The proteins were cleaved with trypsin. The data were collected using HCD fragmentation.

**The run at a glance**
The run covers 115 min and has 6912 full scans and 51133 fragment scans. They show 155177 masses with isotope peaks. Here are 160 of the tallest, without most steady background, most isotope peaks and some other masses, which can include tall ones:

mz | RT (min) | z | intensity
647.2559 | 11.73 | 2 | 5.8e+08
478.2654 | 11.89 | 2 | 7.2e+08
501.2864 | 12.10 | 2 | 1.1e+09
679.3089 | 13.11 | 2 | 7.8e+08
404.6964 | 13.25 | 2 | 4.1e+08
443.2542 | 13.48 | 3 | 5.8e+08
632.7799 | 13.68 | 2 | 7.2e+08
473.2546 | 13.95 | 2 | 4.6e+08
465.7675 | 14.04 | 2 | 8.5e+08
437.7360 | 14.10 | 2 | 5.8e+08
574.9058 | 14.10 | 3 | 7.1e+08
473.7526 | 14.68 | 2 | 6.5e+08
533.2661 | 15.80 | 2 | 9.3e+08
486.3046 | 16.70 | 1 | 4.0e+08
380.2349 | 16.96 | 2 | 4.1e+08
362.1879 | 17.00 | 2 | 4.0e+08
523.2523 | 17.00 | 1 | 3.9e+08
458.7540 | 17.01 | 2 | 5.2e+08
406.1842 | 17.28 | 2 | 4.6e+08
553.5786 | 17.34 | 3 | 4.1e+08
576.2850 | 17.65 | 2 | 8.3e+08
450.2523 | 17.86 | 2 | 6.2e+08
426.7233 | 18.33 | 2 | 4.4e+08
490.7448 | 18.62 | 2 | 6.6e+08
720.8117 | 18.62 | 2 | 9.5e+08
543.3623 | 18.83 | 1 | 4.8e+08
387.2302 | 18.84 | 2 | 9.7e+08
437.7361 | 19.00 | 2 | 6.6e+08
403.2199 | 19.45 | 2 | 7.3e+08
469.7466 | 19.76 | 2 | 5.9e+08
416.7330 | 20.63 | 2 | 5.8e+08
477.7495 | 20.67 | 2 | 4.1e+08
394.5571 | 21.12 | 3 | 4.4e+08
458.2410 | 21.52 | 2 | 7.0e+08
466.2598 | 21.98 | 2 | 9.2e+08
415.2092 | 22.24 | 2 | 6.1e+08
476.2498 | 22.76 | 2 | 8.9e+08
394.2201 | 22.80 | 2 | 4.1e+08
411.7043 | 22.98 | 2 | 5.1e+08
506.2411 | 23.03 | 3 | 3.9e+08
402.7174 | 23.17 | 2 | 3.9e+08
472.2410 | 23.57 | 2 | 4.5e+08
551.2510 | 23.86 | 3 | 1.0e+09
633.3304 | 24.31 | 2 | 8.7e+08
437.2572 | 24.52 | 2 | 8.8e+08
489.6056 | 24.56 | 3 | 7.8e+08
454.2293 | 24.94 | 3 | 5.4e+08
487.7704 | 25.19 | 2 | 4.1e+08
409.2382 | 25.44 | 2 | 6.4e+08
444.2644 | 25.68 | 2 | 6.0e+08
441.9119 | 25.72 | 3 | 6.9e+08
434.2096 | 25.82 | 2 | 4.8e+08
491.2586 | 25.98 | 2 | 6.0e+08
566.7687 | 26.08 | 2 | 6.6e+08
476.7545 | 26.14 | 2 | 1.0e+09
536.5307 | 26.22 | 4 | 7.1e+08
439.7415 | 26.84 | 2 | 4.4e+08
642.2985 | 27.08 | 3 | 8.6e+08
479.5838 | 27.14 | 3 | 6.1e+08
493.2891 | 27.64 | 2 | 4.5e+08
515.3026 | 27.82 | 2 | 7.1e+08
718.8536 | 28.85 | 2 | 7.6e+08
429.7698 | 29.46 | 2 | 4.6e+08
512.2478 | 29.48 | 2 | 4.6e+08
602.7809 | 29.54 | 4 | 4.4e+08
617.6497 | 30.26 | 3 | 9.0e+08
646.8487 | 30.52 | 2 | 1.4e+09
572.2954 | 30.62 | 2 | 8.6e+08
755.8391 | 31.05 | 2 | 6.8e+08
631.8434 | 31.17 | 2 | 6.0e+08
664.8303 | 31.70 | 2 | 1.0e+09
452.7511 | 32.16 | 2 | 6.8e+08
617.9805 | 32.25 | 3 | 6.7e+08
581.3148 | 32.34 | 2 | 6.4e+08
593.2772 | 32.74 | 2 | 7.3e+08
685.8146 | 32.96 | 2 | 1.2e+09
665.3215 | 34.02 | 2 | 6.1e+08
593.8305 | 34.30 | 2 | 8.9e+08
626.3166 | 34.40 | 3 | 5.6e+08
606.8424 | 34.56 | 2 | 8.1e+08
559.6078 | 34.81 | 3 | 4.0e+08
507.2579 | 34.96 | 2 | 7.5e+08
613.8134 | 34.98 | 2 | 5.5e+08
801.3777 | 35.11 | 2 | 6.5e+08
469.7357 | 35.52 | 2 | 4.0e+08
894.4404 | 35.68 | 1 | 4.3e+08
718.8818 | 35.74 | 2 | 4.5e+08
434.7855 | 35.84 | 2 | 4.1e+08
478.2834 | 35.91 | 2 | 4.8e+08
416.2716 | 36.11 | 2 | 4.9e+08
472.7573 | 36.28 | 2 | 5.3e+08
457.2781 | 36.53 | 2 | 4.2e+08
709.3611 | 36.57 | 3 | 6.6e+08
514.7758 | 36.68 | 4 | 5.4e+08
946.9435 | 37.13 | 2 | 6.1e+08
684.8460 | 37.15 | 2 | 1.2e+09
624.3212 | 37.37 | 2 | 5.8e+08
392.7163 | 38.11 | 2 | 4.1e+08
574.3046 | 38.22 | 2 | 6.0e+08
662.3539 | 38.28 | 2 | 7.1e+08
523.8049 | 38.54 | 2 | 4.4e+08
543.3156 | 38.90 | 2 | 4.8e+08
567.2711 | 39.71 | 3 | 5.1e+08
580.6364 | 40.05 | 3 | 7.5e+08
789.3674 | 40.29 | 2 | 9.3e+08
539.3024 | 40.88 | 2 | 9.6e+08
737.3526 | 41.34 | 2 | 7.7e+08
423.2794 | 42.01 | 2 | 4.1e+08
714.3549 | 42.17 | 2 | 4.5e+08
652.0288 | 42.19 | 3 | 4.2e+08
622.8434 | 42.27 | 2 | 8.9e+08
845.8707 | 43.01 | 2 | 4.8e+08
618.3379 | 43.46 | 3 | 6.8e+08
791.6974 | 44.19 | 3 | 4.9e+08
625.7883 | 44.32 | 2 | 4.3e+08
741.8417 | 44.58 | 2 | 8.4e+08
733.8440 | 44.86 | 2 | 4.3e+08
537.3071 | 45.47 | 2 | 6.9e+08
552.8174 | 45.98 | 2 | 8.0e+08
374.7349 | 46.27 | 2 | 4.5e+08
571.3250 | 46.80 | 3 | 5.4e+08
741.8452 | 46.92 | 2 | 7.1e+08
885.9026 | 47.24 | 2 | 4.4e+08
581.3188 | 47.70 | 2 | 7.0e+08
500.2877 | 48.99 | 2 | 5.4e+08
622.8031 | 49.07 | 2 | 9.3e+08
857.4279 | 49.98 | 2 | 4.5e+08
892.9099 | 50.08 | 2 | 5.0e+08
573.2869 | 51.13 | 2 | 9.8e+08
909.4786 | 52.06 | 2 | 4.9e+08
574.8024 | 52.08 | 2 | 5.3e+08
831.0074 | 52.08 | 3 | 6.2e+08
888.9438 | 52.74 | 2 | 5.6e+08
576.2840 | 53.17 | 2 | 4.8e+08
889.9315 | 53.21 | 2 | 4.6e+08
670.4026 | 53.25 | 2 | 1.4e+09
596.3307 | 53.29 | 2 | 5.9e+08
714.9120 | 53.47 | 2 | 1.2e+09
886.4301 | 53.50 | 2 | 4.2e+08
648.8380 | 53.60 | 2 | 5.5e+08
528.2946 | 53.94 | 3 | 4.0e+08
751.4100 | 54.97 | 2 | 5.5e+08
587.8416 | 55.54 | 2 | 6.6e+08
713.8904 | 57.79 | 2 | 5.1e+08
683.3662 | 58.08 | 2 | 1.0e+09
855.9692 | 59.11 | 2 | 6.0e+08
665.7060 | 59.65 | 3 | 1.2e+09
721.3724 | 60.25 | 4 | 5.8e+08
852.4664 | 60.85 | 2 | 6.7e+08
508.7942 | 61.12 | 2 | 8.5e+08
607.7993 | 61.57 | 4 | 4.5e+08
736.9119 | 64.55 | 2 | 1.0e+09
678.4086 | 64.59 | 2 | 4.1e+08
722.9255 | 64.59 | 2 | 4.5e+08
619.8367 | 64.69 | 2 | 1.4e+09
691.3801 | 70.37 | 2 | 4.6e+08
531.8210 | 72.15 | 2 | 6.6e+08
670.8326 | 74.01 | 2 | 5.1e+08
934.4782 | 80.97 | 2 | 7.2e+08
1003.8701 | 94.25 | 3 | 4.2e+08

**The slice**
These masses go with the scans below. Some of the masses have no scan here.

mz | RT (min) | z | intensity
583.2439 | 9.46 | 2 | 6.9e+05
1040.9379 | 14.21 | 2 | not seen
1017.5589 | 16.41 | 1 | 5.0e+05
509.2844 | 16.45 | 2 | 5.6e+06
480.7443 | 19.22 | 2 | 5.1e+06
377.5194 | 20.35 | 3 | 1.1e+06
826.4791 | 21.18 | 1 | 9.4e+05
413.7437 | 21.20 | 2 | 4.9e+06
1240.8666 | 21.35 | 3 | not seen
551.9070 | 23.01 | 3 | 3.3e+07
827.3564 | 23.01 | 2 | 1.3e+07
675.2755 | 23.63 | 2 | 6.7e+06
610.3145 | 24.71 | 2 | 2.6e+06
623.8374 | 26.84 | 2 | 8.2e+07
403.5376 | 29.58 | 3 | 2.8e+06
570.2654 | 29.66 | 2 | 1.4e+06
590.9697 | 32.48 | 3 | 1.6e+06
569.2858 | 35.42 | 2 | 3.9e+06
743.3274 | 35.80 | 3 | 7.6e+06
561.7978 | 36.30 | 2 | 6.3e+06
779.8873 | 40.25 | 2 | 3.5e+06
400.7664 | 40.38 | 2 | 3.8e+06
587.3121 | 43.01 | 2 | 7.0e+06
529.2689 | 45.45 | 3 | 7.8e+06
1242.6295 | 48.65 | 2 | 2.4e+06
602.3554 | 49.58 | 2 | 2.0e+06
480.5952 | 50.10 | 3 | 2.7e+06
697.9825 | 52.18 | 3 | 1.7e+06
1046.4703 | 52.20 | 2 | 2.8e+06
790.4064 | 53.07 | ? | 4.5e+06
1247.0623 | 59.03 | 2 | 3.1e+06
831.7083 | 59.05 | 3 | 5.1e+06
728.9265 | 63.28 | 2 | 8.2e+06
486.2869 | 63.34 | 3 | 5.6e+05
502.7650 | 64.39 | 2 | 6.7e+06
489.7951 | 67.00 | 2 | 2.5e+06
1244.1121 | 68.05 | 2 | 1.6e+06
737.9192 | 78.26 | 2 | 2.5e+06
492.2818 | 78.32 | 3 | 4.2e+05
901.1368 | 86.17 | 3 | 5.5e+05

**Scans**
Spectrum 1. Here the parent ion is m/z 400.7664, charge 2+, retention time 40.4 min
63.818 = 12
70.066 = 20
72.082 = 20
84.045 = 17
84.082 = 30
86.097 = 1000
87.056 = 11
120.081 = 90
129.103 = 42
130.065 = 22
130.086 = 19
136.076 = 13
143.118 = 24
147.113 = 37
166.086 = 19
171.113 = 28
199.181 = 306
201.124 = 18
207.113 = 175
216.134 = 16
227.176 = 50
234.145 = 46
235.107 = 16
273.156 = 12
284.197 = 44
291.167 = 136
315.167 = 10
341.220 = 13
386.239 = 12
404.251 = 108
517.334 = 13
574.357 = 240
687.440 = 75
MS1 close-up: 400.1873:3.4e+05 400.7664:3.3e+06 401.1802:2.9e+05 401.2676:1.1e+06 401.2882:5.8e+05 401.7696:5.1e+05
Proposed peptides:
  LIGLEKK	45%
  ILGIEKK	45%
  LLNLISK	5%
Peak labels, taking the likeliest candidate: immonium L/I (86.097), a2 (199.181), y5 (574.357), y3 (404.251), y6 (687.440), b2 (227.176), b3 (284.197), y1-H2O (129.103), y1 (147.113), immonium K-NH3 (84.082), int(IG) (171.113), int(IG-CO) (143.118), y1-NH3 (130.086), immonium E-H2O (84.045), y4 (517.334), y3-H2O (386.239)

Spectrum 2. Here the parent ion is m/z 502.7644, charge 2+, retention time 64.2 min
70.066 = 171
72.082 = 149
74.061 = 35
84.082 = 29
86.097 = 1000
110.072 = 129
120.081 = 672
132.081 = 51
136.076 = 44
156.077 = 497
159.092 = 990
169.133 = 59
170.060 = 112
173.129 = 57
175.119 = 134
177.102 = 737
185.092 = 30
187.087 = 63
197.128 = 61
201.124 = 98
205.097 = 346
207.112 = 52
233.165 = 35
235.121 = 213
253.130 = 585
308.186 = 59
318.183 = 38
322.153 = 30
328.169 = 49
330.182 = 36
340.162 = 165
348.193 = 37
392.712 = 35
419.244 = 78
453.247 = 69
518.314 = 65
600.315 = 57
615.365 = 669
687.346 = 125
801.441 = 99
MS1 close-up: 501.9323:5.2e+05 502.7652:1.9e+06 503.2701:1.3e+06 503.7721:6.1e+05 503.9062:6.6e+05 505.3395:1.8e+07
Proposed peptides:
  GFLSFISPH	99%
Peak labels: immonium L/I (86.097), a2 (177.102), immonium F (120.081), y2 (253.130), y1 (156.077), b2 (205.097), y2-H2O (235.121), immonium P (70.066), y3 (340.162), immonium H (110.072), y6 (687.346), int(LS) (201.124), y4 (453.247), b2-H2O (187.087), int(LS-CO) (173.129), y5 (600.315), b3 (318.183), int(FLS) (348.193), int(FLS-H2O) (330.182), int(SP) (185.092), y3-H2O (322.153)

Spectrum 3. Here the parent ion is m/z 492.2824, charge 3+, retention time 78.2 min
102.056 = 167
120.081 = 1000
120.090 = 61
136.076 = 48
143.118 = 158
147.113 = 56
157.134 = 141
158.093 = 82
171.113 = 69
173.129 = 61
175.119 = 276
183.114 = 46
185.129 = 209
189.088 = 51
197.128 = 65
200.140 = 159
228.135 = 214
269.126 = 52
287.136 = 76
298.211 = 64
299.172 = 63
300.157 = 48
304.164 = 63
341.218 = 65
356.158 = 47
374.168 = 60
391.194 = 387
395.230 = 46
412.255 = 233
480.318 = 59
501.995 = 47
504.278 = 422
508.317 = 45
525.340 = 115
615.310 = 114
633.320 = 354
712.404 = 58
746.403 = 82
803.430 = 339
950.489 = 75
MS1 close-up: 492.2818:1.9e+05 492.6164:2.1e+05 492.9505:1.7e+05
Proposed peptides:
  LALNIFGLELSER	99%
Peak labels: immonium F (120.081), y4 (504.278), y3 (391.194), y5 (633.320), y7 (803.430), y1 (175.119), b4 (412.255), int(LN) (228.135), b2 (185.129), immonium E (102.056), int(LN-CO) (200.140), int(GL-CO) (143.118), a2 (157.134), b5 (525.340), y5-H2O (615.310), y6 (746.403), y1-NH3 (158.093), y2-NH3 (287.136), y8 (950.489), int(GL) (171.113), int(LNI) (341.218), b3 (298.211), int(ALN) (299.172), y2 (304.164), y3-NH3 (374.168), b7-NH3 (712.404), int(GLE) (300.157), b4-NH3 (395.230), b5-NH3 (508.317)

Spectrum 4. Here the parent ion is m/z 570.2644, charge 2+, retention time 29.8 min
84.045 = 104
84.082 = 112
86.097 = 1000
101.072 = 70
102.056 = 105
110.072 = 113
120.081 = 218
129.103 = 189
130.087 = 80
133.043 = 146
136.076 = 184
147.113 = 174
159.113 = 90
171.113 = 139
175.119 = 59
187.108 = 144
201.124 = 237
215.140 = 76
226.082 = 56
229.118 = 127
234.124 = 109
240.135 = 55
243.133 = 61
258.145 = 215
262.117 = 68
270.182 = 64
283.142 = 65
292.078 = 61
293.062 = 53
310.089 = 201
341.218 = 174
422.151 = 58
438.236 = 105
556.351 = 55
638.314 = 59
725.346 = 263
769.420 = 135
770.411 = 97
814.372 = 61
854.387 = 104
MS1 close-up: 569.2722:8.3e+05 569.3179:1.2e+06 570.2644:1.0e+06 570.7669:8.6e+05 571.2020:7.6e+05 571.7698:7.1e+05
Proposed peptides:
  GDLESAESGFK	98%
Peak labels: immonium L/I (86.097), y7 (725.346), int(DL-CO) (201.124), immonium F (120.081), a3 (258.145), y1-H2O (129.103), y1 (147.113), int(DL) (229.118), immonium K-NH3 (84.082), immonium E (102.056), y4 (438.236), y8 (854.387), immonium E-H2O (84.045), y1-NH3 (130.087), int(LE-CO) (215.140), int(LE) (243.133), y6 (638.314)

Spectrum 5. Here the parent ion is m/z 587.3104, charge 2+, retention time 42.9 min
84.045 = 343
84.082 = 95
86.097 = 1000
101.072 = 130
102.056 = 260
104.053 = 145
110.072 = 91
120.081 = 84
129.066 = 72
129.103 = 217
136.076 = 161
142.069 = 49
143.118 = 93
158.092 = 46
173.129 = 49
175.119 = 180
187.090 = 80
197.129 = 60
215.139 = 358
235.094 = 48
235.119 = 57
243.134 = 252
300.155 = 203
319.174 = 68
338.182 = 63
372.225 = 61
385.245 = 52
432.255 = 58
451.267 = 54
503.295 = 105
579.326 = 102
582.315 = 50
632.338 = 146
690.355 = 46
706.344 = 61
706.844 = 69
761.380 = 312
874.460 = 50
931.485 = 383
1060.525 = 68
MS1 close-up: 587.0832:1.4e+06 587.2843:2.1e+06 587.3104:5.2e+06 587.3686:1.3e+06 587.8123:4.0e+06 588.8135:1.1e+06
Proposed peptides:
  LEGIEEALGSR	99%
Peak labels: immonium L/I (86.097), y9 (931.485), a2 (215.139), immonium E-H2O (84.045), y7 (761.380), immonium E (102.056), b2 (243.134), b3 (300.155), y1 (175.119), y6 (632.338), y5 (503.295), y3 (319.174), y10 (1060.525), y4 (432.255), y8 (874.460), y1-NH3 (158.092)

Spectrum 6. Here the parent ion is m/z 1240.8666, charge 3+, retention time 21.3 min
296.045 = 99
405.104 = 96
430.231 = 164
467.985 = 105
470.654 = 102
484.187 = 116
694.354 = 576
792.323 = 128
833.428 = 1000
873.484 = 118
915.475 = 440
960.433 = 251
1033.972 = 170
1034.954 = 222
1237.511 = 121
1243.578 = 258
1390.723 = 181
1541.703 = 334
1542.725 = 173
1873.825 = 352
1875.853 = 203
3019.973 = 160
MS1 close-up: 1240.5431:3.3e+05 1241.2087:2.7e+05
Proposed peptides: no confident match

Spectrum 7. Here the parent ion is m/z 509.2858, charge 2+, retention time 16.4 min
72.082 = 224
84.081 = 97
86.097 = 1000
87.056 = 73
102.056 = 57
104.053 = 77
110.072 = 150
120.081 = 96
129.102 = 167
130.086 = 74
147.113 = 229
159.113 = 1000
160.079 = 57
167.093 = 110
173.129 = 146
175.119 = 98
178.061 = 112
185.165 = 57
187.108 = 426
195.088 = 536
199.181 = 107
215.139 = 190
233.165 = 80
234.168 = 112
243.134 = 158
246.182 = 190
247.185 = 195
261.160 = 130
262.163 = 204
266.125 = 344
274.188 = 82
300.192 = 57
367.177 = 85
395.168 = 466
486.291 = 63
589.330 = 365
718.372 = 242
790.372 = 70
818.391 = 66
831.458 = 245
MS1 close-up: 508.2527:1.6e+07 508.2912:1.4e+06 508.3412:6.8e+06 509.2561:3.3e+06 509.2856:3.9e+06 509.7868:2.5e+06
Proposed peptides:
  SVLEGGTQVK	95%
  SVITNEINK	5%
More than one sequence is compatible with the scan.
Peak labels, taking the likeliest candidate: immonium L/I (86.097), a2 (159.113), b2 (187.108), y6 (589.330), y8 (831.458), y7 (718.372), y1 (147.113), immonium V (72.082), y2 (246.182), int(LE-CO) (215.139), y1-H2O (129.102), int(LE) (243.134), immonium K-NH3 (84.081), y1-NH3 (130.086), immonium E (102.056), b3 (300.192)

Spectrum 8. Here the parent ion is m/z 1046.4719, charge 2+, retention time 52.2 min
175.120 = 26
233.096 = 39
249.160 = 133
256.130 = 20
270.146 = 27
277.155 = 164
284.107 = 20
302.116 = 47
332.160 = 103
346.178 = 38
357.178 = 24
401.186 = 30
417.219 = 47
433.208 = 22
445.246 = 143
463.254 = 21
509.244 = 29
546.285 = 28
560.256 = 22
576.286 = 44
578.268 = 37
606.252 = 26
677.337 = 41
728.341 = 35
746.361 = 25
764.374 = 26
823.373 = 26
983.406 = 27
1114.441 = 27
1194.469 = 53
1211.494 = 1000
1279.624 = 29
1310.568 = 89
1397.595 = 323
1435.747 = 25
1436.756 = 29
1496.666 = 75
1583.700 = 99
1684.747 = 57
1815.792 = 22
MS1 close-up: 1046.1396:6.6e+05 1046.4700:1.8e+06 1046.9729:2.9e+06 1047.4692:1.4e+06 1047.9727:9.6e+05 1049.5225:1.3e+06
Proposed peptides:
  YLMTSVSVPMC(cam)NYENQR	99%
Peak labels: y9 (1211.494), y11 (1397.595), b2 (277.155), a2 (249.160), y13 (1583.700), y10 (1310.568), y12 (1496.666), y14 (1684.747), y9-NH3 (1194.469), y3 (417.219), b6-H2O (677.337), int(MT) (233.096), int(LMT) (346.178), b5-H2O (578.268), b4 (509.244), y7 (983.406), y8 (1114.441), y1 (175.120), b7-H2O (764.374), y9^2 (606.252), y6 (823.373), y15 (1815.792)

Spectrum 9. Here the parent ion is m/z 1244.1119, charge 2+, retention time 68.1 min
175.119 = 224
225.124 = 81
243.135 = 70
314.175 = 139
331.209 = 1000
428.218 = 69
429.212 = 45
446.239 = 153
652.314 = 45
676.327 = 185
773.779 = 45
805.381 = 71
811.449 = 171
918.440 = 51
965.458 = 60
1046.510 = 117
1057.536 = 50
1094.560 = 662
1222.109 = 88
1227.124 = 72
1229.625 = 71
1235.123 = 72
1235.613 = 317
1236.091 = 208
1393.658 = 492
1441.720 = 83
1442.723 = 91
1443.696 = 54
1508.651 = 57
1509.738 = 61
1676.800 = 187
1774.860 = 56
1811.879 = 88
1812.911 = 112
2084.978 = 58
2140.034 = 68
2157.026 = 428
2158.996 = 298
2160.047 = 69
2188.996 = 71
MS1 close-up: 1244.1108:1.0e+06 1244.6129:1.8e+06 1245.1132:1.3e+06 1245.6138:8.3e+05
Proposed peptides:
  (ac)-SIANLNRPADAFEQLETEDGVR	99%
Peak labels: y3 (331.209), b10 (1094.560), y12 (1393.658), b19 (2157.026), parent-NH3^2 (1235.613), y1 (175.119), y15 (1676.800), y6 (676.327), b7 (811.449), y4 (446.239), b3 (314.175), y9 (1046.510), b13 13C (1442.723), b16 (1811.879), b13 (1441.720), b2-H2O (225.124), parent-H2O^2 (1235.123), y7 (805.381), b2 (243.135), b4 (428.218), b19-NH3 (2140.034), y17-NH3^2 (965.458), y8 (918.440), y4-NH3 (429.212)

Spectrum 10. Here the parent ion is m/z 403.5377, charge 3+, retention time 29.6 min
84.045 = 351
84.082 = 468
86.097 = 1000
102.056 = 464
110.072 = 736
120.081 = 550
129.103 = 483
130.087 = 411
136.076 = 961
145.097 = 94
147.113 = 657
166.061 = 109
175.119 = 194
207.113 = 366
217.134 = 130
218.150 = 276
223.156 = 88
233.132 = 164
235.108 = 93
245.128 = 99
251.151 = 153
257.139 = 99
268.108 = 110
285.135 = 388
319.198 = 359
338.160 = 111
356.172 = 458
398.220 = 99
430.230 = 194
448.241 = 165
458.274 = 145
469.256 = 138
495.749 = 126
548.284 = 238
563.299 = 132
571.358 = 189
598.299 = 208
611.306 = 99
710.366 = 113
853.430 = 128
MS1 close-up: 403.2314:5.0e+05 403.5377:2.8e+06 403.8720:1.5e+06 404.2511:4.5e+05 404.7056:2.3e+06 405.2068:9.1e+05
Proposed peptides:
  AFHLEYETAK	99%
Peak labels: immonium L/I (86.097), immonium Y (136.076), immonium H (110.072), y1 (147.113), immonium F (120.081), y1-H2O (129.103), immonium K-NH3 (84.082), immonium E (102.056), b3 (356.172), y1-NH3 (130.087), int(FH) (285.135), y3 (319.198), immonium E-H2O (84.045), y2 (218.150), b5 (598.299), y4-H2O (430.230), y4 (448.241), int(HL) (251.151), b4 (469.256), y7 (853.430), y8^2 (495.749), b3-H2O (338.160), int(FH-CO) (257.139), int(FHL) (398.220), y5 (611.306), int(HL-CO) (223.156)

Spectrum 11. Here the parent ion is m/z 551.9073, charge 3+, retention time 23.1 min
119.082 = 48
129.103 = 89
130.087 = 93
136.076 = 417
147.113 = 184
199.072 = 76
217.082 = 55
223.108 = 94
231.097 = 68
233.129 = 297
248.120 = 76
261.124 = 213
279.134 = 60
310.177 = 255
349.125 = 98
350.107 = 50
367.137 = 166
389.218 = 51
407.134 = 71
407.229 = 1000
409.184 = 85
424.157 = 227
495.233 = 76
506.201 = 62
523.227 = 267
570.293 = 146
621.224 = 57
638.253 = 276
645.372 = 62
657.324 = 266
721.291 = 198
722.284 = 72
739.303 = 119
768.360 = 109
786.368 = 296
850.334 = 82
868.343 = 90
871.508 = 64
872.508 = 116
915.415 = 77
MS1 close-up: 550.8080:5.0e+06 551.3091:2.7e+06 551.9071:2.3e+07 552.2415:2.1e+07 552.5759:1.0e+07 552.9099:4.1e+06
Proposed peptides:
  DNHGVDTEESYPYK	99%
Peak labels: y3 (407.229), immonium Y (136.076), int(YP-CO) (233.129), y6 (786.368), b6 (638.253), b5 (523.227), y5 (657.324), y2 (310.177), b4 (424.157), int(YP) (261.124), b7-H2O (721.291), y1 (147.113), b3 (367.137), y4 (570.293), b7 (739.303), y6-H2O (768.360), b3-H2O (349.125), y1-NH3 (130.087), b8 (868.343), y1-H2O (129.103), int(HGVD) (409.184), b8-H2O (850.334), y7 (915.415), a5 (495.233), int(DT-H2O) (199.072), b4-NH3 (407.134), int(TE) (231.097), b5-NH3 (506.201), b6-NH3 (621.224), int(DT) (217.082), y3-H2O (389.218), b3-NH3 (350.107)

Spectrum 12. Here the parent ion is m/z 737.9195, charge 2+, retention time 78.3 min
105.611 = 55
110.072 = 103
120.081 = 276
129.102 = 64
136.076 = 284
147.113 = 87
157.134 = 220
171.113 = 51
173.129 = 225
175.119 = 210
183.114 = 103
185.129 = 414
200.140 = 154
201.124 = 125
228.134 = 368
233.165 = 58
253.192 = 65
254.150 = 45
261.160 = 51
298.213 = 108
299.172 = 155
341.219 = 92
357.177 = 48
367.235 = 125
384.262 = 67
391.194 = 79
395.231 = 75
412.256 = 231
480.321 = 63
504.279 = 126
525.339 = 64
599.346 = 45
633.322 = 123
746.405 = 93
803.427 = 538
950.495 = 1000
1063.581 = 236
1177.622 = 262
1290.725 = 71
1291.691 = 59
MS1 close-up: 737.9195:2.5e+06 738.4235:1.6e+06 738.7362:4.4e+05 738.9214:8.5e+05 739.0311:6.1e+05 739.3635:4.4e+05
Same neutral mass as scan 3, at another charge and at about the same time. Shared peaks include scan 3's b5, y1, y3, y4, y5, y6, y7 and y8.
Proposed peptides:
  LALNIFGLELSER	99%
Peak labels: y8 (950.495), y7 (803.427), b2 (185.129), int(LN) (228.134), immonium F (120.081), y10 (1177.622), y9 (1063.581), b4 (412.256), int(LS-CO) (173.129), a2 (157.134), y1 (175.119), int(ALN) (299.172), int(LN-CO) (200.140), y4 (504.279), int(LS) (201.124), y5 (633.322), b3 (298.213), int(LS-H2O) (183.114), y6 (746.405), int(LNI) (341.219), y3 (391.194), b4-NH3 (395.231), a4 (384.262), b5 (525.339), int(IF-CO) (233.165), int(IF) (261.160), int(GL) (171.113)

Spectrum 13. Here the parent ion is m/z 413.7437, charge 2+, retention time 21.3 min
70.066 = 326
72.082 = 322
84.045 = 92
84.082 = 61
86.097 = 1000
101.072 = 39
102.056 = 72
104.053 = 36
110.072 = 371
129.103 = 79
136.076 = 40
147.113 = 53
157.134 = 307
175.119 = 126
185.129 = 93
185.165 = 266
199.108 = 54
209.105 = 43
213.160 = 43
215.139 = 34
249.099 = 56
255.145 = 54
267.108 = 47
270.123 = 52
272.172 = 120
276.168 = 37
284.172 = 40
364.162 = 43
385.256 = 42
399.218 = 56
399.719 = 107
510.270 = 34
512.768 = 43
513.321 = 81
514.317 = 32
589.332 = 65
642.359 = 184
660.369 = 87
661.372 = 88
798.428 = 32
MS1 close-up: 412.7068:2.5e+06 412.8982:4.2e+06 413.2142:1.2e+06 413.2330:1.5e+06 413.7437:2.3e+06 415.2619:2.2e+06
Proposed peptides:
  ALEQIPR	99%
Peak labels: immonium L/I (86.097), immonium P (70.066), a2 (157.134), y5 (642.359), y1 (175.119), y2 (272.172), b2 (185.129), immonium E-H2O (84.045), y4 (513.321), immonium E (102.056), y2-NH3 (255.145), y3 (385.256), immonium Q (101.072)

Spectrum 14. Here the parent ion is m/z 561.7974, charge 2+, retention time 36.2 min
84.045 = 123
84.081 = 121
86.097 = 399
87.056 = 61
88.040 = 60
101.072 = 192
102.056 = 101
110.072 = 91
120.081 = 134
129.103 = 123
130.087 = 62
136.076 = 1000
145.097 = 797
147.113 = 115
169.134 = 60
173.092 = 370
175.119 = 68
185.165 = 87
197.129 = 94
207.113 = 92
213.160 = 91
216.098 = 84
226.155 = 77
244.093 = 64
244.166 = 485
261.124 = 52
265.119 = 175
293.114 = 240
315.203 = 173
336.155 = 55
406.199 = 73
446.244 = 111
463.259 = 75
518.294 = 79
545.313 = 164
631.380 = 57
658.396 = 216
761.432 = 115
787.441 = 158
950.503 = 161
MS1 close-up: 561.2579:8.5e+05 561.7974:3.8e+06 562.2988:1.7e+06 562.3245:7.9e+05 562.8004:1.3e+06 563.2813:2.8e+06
Proposed peptides:
  TAYEIVMAPK	99%
Peak labels: immonium Y (136.076), a2 (145.097), y2 (244.166), immonium L/I (86.097), b2 (173.092), int(YE) (293.114), y6 (658.396), int(YE-CO) (265.119), y3 (315.203), y5 (545.313), y8 (950.503), y7 (787.441), y1-H2O (129.103), immonium E-H2O (84.045), immonium K-NH3 (84.081), y1 (147.113), y4 (446.244), immonium E (102.056), int(IV) (213.160), int(IV-CO) (185.165), y2-H2O (226.155), int(YEI) (406.199), y1-NH3 (130.087), b3 (336.155)

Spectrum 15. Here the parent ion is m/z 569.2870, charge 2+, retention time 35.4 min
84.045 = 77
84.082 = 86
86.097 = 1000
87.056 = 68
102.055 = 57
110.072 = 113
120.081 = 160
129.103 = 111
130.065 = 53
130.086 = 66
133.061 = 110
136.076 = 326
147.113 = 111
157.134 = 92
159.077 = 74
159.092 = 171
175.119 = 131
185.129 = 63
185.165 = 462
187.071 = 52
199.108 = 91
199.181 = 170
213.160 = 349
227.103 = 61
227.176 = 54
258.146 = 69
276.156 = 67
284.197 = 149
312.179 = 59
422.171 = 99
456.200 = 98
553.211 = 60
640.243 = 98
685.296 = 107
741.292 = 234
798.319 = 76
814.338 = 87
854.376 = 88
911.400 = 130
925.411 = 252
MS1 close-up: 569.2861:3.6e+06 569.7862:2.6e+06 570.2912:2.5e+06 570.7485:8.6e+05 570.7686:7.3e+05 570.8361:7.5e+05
Proposed peptides:
  VLALTSMC(cam)DK	99%
Peak labels: immonium L/I (86.097), a2 (185.165), b2 (213.160), y8 (925.411), y6 (741.292), b3 (284.197), y1-H2O (129.103), y1 (147.113), y3 (422.171), y5 (640.243), int(LA-CO) (157.134), y7 (854.376), immonium K-NH3 (84.082), y1-NH3 (130.086), int(LA) (185.129), y4 (553.211)

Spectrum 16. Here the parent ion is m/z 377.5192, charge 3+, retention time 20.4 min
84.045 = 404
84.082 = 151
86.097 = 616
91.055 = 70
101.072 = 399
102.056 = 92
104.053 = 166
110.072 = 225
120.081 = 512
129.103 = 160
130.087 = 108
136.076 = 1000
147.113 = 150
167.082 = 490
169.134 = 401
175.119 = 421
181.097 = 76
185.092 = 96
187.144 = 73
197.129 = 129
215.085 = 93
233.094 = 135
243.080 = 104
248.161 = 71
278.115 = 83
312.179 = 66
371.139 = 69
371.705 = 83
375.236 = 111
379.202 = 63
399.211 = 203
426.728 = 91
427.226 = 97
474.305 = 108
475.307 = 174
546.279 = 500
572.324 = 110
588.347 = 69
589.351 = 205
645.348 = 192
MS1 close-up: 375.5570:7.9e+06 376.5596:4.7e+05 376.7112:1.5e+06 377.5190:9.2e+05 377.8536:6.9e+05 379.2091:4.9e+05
Proposed peptides:
  EMQPVFSHR	99%
Peak labels: immonium F (120.081), y4 (546.279), y1 (175.119), immonium E-H2O (84.045), immonium Q (101.072), immonium H (110.072), y3 (399.211), y5 (645.348), immonium M (104.053), a2 (233.094), b2-H2O (243.080), y7-H2O^2 13C (427.226), a1 (102.056), y7-H2O^2 (426.728), y6^2 (371.705), b3-H2O (371.139), y2 (312.179)

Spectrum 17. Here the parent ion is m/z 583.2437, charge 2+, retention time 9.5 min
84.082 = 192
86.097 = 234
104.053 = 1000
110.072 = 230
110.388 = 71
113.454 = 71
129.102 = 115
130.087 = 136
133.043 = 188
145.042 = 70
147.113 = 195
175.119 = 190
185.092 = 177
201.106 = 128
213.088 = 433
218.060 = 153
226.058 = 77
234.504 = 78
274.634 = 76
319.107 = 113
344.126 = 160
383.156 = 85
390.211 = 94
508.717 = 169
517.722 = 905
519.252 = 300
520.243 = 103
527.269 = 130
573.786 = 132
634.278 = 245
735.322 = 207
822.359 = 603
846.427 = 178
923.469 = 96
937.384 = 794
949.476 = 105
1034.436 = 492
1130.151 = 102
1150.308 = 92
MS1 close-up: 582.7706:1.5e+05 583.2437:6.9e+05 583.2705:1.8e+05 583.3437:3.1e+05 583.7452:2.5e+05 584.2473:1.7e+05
Proposed peptides:
  MPDSTDEQSR	99%
Peak labels: immonium M (104.053), y9^2 (517.722), y8 (937.384), y7 (822.359), y9 (1034.436), int(PD) (213.088), y4 (519.252), y5 (634.278), y6 (735.322), y1 (175.119), int(PD-CO) (185.092), y9-H2O^2 (508.717), b3 (344.126), a2 (201.106), y3 (390.211)

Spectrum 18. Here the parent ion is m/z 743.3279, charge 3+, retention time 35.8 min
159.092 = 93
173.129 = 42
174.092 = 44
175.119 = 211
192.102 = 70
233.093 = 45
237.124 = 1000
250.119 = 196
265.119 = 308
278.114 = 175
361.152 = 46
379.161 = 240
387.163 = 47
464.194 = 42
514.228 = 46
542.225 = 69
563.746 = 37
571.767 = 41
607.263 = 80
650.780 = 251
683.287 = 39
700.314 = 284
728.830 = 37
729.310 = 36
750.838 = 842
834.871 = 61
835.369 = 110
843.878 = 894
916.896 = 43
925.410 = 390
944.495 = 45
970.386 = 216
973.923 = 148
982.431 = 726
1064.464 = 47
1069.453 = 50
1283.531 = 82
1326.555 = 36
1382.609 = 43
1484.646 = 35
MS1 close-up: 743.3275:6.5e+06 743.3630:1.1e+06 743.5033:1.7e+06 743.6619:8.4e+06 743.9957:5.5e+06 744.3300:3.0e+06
Proposed peptides:
  TYNYWTVSSRPENNEN(-nh3)DR	50%
  TYNYWTVSSRPEN(-nh3)NENDR	10%
  TYNYWTVSSRPENN(-nh3)ENDR	10%
Localization is not certain.
Peak labels, taking the likeliest candidate: a2 (237.124), y14^2 (843.878), y13^2 (750.838), y16^2 (982.431), y15^2 (925.410), b2 (265.119), y12^2 (700.314), y11^2 (650.780), b3 (379.161), y8 (970.386), y1 (175.119), int(YN-CO) (250.119), int(YN) (278.114), y16-NH3^2 (973.923), y14-NH3^2 (835.369), immonium W (159.092), y11-NH3 (1283.531), y10^2 (607.263), b4 (542.225), y14-H2O^2 (834.871), y3 (387.163), b3-H2O (361.152), a4 (514.228), y15-NH3^2 (916.896), int(NYW) (464.194), y9^2 (563.746)

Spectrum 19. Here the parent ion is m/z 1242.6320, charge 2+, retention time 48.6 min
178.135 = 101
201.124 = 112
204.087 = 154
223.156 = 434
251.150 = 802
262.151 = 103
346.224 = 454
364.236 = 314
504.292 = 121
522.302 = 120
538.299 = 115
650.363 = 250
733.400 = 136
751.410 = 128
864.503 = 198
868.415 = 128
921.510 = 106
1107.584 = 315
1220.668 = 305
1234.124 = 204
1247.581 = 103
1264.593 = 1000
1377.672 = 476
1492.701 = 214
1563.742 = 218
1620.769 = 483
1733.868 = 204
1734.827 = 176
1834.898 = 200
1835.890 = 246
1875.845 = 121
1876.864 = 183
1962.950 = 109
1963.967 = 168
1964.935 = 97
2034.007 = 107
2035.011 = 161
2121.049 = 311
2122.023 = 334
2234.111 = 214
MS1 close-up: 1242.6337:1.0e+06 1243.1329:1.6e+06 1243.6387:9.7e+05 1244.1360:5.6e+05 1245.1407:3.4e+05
Proposed peptides:
  HLISAQTLGADIPNNASNEYISR	99%
Peak labels: y11 (1264.593), b2 (251.150), y15 (1620.769), y12 (1377.672), b3-H2O (346.224), a2 (223.156), b11 (1107.584), b3 (364.236), y20 (2121.049), b12 (1220.668), b6 (650.363), y17 13C (1835.890), y14 (1563.742), y13 (1492.701), y21 (2234.111), y16 (1733.868), parent-NH3^2 (1234.124), y17 (1834.898), b8 (864.503), y18 13C (1963.967), y19 13C (2035.011), b7-H2O (733.400), b7 (751.410), y7 (868.415), b5-H2O (504.292), b5 (522.302), y4 (538.299), int(IS) (201.124), y18 (1962.950), y19 (2034.007), b9 (921.510), y11-NH3 (1247.581), y2 (262.151)

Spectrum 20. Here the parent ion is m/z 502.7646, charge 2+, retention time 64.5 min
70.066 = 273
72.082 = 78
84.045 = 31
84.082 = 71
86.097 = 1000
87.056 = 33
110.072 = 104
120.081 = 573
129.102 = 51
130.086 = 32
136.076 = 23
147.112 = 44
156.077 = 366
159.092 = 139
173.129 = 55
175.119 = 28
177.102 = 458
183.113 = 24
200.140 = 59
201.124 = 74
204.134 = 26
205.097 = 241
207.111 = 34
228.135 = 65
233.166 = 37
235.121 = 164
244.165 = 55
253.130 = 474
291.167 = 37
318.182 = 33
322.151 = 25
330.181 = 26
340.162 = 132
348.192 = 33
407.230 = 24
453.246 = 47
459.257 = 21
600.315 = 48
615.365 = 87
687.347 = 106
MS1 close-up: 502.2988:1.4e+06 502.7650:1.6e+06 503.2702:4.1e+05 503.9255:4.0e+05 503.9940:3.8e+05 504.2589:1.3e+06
Same precursor as scan 2 and at about the same time. Recurring here: scan 2's b2, b3, y1, y2, y3, y4, y5 and y6.
Proposed peptides:
  GFLSFISPH	99%
Peak labels: immonium L/I (86.097), immonium F (120.081), y2 (253.130), a2 (177.102), y1 (156.077), immonium P (70.066), b2 (205.097), y2-H2O (235.121), y3 (340.162), y6 (687.347), immonium H (110.072), int(LS) (201.124), int(LS-CO) (173.129), y5 (600.315), y4 (453.246), int(FLS) (348.192), b3 (318.182), int(FLS-H2O) (330.181), y3-H2O (322.151), int(LS-H2O) (183.113)

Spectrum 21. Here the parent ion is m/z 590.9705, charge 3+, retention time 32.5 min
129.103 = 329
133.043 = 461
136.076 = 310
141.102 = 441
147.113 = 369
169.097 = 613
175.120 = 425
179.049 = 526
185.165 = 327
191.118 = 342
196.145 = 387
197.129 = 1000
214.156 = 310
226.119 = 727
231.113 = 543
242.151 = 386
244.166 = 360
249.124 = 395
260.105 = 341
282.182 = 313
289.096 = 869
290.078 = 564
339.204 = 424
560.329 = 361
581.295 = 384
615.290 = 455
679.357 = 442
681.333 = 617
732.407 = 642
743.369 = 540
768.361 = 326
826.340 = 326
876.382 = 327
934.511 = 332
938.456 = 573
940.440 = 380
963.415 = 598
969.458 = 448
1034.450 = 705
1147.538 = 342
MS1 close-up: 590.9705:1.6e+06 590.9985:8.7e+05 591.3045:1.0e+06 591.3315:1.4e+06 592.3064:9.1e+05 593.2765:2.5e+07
Proposed peptides:
  ITAPGALLASSSSSSEHR	90%
Peak labels: b2-H2O (197.129), int(APG) (226.119), y10 (1034.450), y9 (963.415), y15^2 (743.369), y5 (615.290), y1 (175.120), int(PGAL) (339.204), int(GAL) (242.151), y11 (1147.538), y8 (876.382)

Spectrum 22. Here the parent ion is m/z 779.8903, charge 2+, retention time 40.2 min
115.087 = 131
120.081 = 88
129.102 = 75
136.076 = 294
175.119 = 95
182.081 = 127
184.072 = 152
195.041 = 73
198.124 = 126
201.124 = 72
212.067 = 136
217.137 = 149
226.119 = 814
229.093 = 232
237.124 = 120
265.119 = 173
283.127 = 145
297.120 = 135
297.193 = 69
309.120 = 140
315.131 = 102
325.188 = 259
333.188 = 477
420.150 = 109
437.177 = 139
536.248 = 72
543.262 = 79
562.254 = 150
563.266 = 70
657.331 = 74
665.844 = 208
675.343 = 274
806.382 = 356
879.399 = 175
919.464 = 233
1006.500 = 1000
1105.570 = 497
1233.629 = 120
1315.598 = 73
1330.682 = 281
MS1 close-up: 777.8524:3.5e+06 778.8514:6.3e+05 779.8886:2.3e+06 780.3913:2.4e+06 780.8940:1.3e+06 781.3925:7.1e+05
Proposed peptides:
  NNPQVSLMLNDGTR	99%
Peak labels: y9 (1006.500), int(PQ) (226.119), y10 (1105.570), y3 (333.188), y7 (806.382), y12 (1330.682), y6 (675.343), int(PQV) (325.188), y8 (919.464), b2 (229.093), y12^2 (665.844), y5 (562.254), b3-NH3 (309.120), b4-NH3 (437.177), b2-NH3 (212.067), int(PQ-CO) (198.124), y11 (1233.629), y1 (175.119), y6-H2O (657.331), int(SL) (201.124), b5-NH3 (536.248)

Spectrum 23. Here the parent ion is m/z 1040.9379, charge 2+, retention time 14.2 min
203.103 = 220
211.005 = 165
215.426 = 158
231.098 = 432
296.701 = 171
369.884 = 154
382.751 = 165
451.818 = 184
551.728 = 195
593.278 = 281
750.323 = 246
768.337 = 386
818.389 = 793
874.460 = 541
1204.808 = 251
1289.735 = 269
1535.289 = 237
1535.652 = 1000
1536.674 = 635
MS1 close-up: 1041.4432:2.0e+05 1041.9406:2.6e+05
Proposed peptides:
  TEEGEPTTDDSTPQSTEEK	60%
Peak labels: y14 (1535.652), y7 (818.389), b2 (231.098), y14^2 (768.337), y5 (593.278), a2 (203.103)

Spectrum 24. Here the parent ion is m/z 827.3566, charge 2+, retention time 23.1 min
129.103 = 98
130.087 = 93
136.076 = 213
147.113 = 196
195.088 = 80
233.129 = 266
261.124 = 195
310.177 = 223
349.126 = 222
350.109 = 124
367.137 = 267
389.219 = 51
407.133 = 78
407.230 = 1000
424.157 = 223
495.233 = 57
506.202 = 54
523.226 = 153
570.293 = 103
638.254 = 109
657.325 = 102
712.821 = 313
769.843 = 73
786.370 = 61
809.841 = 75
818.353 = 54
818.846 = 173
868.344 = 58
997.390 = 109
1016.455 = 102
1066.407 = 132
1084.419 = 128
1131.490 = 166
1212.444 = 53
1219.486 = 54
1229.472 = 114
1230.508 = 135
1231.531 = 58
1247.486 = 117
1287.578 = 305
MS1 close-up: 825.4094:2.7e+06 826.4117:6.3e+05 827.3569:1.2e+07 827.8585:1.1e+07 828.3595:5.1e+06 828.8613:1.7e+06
Same neutral mass as scan 11, in a different charge state and at about the same time. Recurring here: scan 11's b6, b8, y1, y2, y3, y4, y5 and y6.
Proposed peptides:
  DNHGVDTEESYPYK	99%
Peak labels: y3 (407.230), y12^2 (712.821), y11 (1287.578), b3 (367.137), int(YP-CO) (233.129), y2 (310.177), b4 (424.157), b3-H2O (349.126), immonium Y (136.076), y1 (147.113), int(YP) (261.124), parent-NH3^2 (818.846), y9 (1131.490), b5 (523.226), b10-H2O (1066.407), b10 (1084.419), b3-NH3 (350.109), b11 (1247.486), b11-H2O (1229.472), b9 (997.390), b6 (638.254), y4 (570.293), y8 (1016.455), y5 (657.325), y1-H2O (129.103), y1-NH3 (130.087), int(HG) (195.088), b4-NH3 (407.133), y13^2 (769.843), y6 (786.370), b8 (868.344), a5 (495.233), b5-NH3 (506.202), a11 (1219.486), parent-H2O^2 (818.353), y3-H2O (389.219)

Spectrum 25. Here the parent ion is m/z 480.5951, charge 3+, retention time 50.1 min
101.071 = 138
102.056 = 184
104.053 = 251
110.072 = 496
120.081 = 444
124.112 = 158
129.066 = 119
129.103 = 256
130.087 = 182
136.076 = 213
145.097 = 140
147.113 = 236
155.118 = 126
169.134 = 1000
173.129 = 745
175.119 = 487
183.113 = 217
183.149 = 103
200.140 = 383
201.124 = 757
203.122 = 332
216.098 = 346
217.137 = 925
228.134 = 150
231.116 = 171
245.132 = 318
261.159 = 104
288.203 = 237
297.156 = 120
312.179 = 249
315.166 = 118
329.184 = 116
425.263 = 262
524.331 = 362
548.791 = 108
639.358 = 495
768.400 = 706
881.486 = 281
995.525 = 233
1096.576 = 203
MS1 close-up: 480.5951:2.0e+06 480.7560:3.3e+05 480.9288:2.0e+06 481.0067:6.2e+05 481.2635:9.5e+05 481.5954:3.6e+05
Proposed peptides:
  IMVTNIEDVIHR	99%
Peak labels: a2 (217.137), int(VT) (201.124), int(VT-CO) (173.129), y6 (768.400), immonium H (110.072), y5 (639.358), y1 (175.119), int(NI-CO) (200.140), y4 (524.331), int(TN) (216.098), int(MV-CO) (203.122), b2 (245.132), y7 (881.486), y3 (425.263), immonium M (104.053), y2 (312.179), y8 (995.525), int(VT-H2O) (183.113), y9 (1096.576), immonium E (102.056), int(MV) (231.116), int(NI) (228.134), int(VTN-H2O) (297.156), int(VTN) (315.166), int(TNI) (329.184), y9^2 (548.791)

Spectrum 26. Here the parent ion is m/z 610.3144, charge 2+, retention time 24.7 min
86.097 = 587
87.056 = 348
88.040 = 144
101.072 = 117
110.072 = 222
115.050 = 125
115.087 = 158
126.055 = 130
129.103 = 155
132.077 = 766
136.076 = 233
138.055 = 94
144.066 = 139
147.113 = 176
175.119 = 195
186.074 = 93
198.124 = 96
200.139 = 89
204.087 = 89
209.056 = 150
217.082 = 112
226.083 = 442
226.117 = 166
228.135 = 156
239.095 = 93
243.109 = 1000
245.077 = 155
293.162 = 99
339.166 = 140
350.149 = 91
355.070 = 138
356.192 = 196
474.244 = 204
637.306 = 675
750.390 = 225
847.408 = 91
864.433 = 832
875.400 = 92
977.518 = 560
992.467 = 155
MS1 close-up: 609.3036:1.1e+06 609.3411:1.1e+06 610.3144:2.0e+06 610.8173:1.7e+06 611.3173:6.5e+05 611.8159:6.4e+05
Proposed peptides:
  NQINIYNANR	99%
Peak labels: b2 (243.109), y7 (864.433), y5 (637.306), immonium L/I (86.097), y8 (977.518), b2-NH3 (226.083), a1 (87.056), immonium Y (136.076), y6 (750.390), y4 (474.244), b3 (356.192), y1 (175.119), int(IN) (228.135), b3-NH3 (339.166), immonium Q (101.072), y7-NH3 (847.408), int(IN-CO) (200.139)

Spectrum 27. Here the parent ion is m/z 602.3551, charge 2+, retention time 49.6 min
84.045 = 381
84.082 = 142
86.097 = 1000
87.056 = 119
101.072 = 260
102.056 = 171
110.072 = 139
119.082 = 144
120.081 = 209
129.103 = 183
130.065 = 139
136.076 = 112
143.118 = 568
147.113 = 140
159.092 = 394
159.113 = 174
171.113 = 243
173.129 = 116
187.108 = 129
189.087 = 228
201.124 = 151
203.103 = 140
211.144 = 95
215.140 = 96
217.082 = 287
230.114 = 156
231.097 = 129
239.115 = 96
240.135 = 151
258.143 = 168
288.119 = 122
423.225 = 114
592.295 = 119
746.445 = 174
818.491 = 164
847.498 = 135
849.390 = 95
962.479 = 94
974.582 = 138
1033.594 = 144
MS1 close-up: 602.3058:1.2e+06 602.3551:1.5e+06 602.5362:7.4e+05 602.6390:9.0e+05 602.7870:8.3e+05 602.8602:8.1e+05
Proposed peptides:
  AVSVTPIIFEK	99%
Peak labels: immonium L/I (86.097), a2 (143.118), immonium E-H2O (84.045), b2 (171.113), immonium F (120.081), y1-H2O (129.103), y6 (746.445), immonium E (102.056), b3 (258.143), b3-H2O (240.135), y9 (1033.594), immonium K-NH3 (84.082), y1 (147.113), y7 (847.498), y3 (423.225)

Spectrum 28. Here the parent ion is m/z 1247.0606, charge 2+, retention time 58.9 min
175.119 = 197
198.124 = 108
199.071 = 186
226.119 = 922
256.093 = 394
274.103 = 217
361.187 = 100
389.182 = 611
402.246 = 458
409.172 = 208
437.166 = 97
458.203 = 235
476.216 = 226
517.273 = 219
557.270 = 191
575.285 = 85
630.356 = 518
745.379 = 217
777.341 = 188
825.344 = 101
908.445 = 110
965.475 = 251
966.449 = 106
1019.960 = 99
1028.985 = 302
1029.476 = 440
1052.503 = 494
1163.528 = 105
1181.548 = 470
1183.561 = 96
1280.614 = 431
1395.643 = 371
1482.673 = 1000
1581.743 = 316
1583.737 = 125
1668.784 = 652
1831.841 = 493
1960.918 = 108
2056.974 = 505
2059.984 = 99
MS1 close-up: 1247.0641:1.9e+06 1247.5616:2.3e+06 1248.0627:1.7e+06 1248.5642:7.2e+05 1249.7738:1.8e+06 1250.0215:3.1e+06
Proposed peptides:
  DTGYPQYSVSDVESGYDIDNIR	99%
Peak labels: y13 (1482.673), int(PQ) (226.119), y15 (1668.784), int(YPQ) (389.182), y5 (630.356), y18 (2056.974), y9 (1052.503), y16 (1831.841), y10 (1181.548), y3 (402.246), y11 (1280.614), b3-H2O (256.093), y12 (1395.643), y14 (1581.743), y18^2 (1028.985), y8 (965.475), int(PQYS) (476.216), y4 (517.273), y6 (745.379), b3 (274.103), a4 (409.172), y1 (175.119), b2-H2O (199.071), y7 (908.445), int(PQ-CO) (198.124), y10-H2O (1163.528), b7 (825.344), y18-H2O^2 (1019.960), b4 (437.166), int(PQYSV) (575.285)

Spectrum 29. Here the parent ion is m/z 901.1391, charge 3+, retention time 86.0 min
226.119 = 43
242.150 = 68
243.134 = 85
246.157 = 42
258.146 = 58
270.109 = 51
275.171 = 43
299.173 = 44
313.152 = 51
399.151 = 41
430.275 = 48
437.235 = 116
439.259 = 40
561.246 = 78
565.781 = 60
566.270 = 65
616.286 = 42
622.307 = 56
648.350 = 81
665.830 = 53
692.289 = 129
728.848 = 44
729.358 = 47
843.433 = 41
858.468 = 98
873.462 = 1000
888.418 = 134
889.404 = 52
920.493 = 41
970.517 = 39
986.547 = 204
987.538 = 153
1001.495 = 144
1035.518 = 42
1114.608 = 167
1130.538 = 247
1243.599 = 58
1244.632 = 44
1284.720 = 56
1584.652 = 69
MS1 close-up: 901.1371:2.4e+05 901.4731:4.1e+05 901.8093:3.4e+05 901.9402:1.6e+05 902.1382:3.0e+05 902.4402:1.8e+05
Proposed peptides:
  MPFGQMPVLELSSGLQIPQSMAIAR	99%
Peak labels: y8 (873.462), b10 (1130.538), y9 (986.547), y10 (1114.608), b9 (1001.495), b8 (888.418), b6 (692.289), y8^2 (437.235), int(LE) (243.134), y6 (648.350), b5 (561.246), int(LQ) (242.150), int(SGL) (258.146), y12 (1284.720), int(PQS) (313.152), y4 (430.275), int(GLQ) (299.173), int(PQ) (226.119), y2 (246.157), int(PVLE) (439.259)

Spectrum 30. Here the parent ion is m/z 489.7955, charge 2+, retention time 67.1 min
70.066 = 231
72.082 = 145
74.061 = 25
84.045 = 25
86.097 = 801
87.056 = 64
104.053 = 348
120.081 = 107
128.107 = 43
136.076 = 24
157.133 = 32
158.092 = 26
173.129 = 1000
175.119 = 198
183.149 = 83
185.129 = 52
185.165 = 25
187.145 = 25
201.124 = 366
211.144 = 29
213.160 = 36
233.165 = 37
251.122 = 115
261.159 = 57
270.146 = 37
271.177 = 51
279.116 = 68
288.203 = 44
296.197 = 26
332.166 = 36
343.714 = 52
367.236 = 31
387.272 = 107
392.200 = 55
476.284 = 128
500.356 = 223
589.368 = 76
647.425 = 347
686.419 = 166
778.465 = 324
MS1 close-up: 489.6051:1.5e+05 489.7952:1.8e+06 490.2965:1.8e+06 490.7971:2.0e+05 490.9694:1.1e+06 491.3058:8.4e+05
Proposed peptides:
  SLMFLVLR	99%
Peak labels: a2 (173.129), immonium L/I (86.097), b2 (201.124), immonium M (104.053), y5 (647.425), y6 (778.465), y4 (500.356), y1 (175.119), immonium V (72.082), int(MF-CO) (251.122), y3 (387.272), immonium F (120.081), int(MF) (279.116), int(FL) (261.159), int(LMF) (392.200), y2-NH3 (271.177), y2 (288.203), int(FL-CO) (233.165), int(LV) (213.160), b3 (332.166), y1-NH3 (158.092), int(LV-CO) (185.165)

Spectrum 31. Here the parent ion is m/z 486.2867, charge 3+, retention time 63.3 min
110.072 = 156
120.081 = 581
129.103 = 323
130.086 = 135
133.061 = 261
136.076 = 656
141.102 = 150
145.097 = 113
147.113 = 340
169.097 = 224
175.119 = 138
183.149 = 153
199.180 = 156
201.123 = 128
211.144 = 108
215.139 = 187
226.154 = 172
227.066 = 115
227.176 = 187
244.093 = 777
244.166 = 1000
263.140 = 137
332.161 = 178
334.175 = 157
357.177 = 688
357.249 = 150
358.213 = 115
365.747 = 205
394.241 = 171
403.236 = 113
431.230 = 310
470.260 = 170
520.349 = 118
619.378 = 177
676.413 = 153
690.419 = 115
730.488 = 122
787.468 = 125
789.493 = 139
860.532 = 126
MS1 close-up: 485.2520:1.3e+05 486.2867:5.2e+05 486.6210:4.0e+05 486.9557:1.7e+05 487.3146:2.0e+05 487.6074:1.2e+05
Proposed peptides:
  DQLLLSPAYVIPK	99%
Peak labels: y2 (244.166), b2 (244.093), b3 (357.177), immonium Y (136.076), y1 (147.113), y1-H2O (129.103), int(PAYV) (431.230), int(PA) (169.097), int(LL) (227.176), int(PAY) (332.161), y5 (619.378), y2-H2O (226.154), y7^2 (394.241), b4 (470.260), int(AYV) (334.175), int(LL-CO) (199.180), int(IP-CO) (183.149), int(PA-CO) (141.102), y3 (357.249), int(YV) (263.140), y1-NH3 (130.086), int(LS) (201.123), y7 (787.468), b2-NH3 (227.066), y6 (690.419), int(IP) (211.144)

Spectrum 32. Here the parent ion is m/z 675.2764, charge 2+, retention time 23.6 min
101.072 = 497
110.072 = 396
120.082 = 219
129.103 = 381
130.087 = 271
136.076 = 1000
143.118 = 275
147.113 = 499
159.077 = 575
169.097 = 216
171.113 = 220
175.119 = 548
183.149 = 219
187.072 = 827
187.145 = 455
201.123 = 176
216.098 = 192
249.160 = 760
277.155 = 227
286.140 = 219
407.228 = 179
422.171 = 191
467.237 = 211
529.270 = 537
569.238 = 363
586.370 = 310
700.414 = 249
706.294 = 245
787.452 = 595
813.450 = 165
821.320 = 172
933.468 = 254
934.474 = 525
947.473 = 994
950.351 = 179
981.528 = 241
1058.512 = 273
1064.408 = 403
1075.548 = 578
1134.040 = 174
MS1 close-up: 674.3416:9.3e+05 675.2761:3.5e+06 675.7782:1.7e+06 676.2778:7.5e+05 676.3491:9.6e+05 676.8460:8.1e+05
Proposed peptides:
  DAVNEDHFC(cam)DK	99%
Peak labels: b2 (187.072), a2 (159.077), y1 (147.113), y8 (1064.408), immonium H (110.072), y1-H2O (129.103), y4 (569.238), y1-NH3 (130.087), y5 (706.294), immonium F (120.082), b3 (286.140), y3 (422.171), y7 (950.351), y6 (821.320)

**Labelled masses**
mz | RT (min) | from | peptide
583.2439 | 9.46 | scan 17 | MPDSTDEQSR
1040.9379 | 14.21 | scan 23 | TEEGEPTTDDSTPQSTEEK (uncertain)
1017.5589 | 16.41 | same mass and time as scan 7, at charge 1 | SVLEGGTQVK
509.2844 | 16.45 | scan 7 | SVLEGGTQVK
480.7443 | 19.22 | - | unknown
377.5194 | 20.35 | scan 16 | EMQPVFSHR
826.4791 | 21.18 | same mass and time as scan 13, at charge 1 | ALEQIPR
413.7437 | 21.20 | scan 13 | ALEQIPR
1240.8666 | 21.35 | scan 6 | unknown
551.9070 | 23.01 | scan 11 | DNHGVDTEESYPYK
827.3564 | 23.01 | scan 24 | DNHGVDTEESYPYK
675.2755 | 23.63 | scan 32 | DAVNEDHFC(cam)DK
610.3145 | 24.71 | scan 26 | NQINIYNANR
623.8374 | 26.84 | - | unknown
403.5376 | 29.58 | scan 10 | AFHLEYETAK
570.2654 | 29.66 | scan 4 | GDLESAESGFK
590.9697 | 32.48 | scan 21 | ITAPGALLASSSSSSEHR
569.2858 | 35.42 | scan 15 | VLALTSMC(cam)DK
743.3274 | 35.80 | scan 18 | TYNYWTVSSRPENNEN(-nh3)DR (only a guess)
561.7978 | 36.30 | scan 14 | TAYEIVMAPK
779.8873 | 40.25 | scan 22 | NNPQVSLMLNDGTR
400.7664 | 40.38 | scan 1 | LIGLEKK (I or L uncertain)
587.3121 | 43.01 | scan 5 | LEGIEEALGSR
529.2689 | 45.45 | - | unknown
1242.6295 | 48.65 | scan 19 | HLISAQTLGADIPNNASNEYISR
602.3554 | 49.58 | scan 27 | AVSVTPIIFEK
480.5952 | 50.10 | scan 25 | IMVTNIEDVIHR
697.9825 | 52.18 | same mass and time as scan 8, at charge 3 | YLMTSVSVPMC(cam)NYENQR
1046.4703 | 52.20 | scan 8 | YLMTSVSVPMC(cam)NYENQR
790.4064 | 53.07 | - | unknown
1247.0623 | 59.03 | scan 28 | DTGYPQYSVSDVESGYDIDNIR
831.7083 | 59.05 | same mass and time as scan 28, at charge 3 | DTGYPQYSVSDVESGYDIDNIR
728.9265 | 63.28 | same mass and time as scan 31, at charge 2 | DQLLLSPAYVIPK
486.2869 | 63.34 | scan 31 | DQLLLSPAYVIPK
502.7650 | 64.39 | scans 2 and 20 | GFLSFISPH
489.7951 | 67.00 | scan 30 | SLMFLVLR
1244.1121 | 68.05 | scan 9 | (ac)-SIANLNRPADAFEQLETEDGVR
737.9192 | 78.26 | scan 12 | LALNIFGLELSER
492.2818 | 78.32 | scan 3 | LALNIFGLELSER
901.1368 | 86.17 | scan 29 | MPFGQMPVLELSSGLQIPQSMAIAR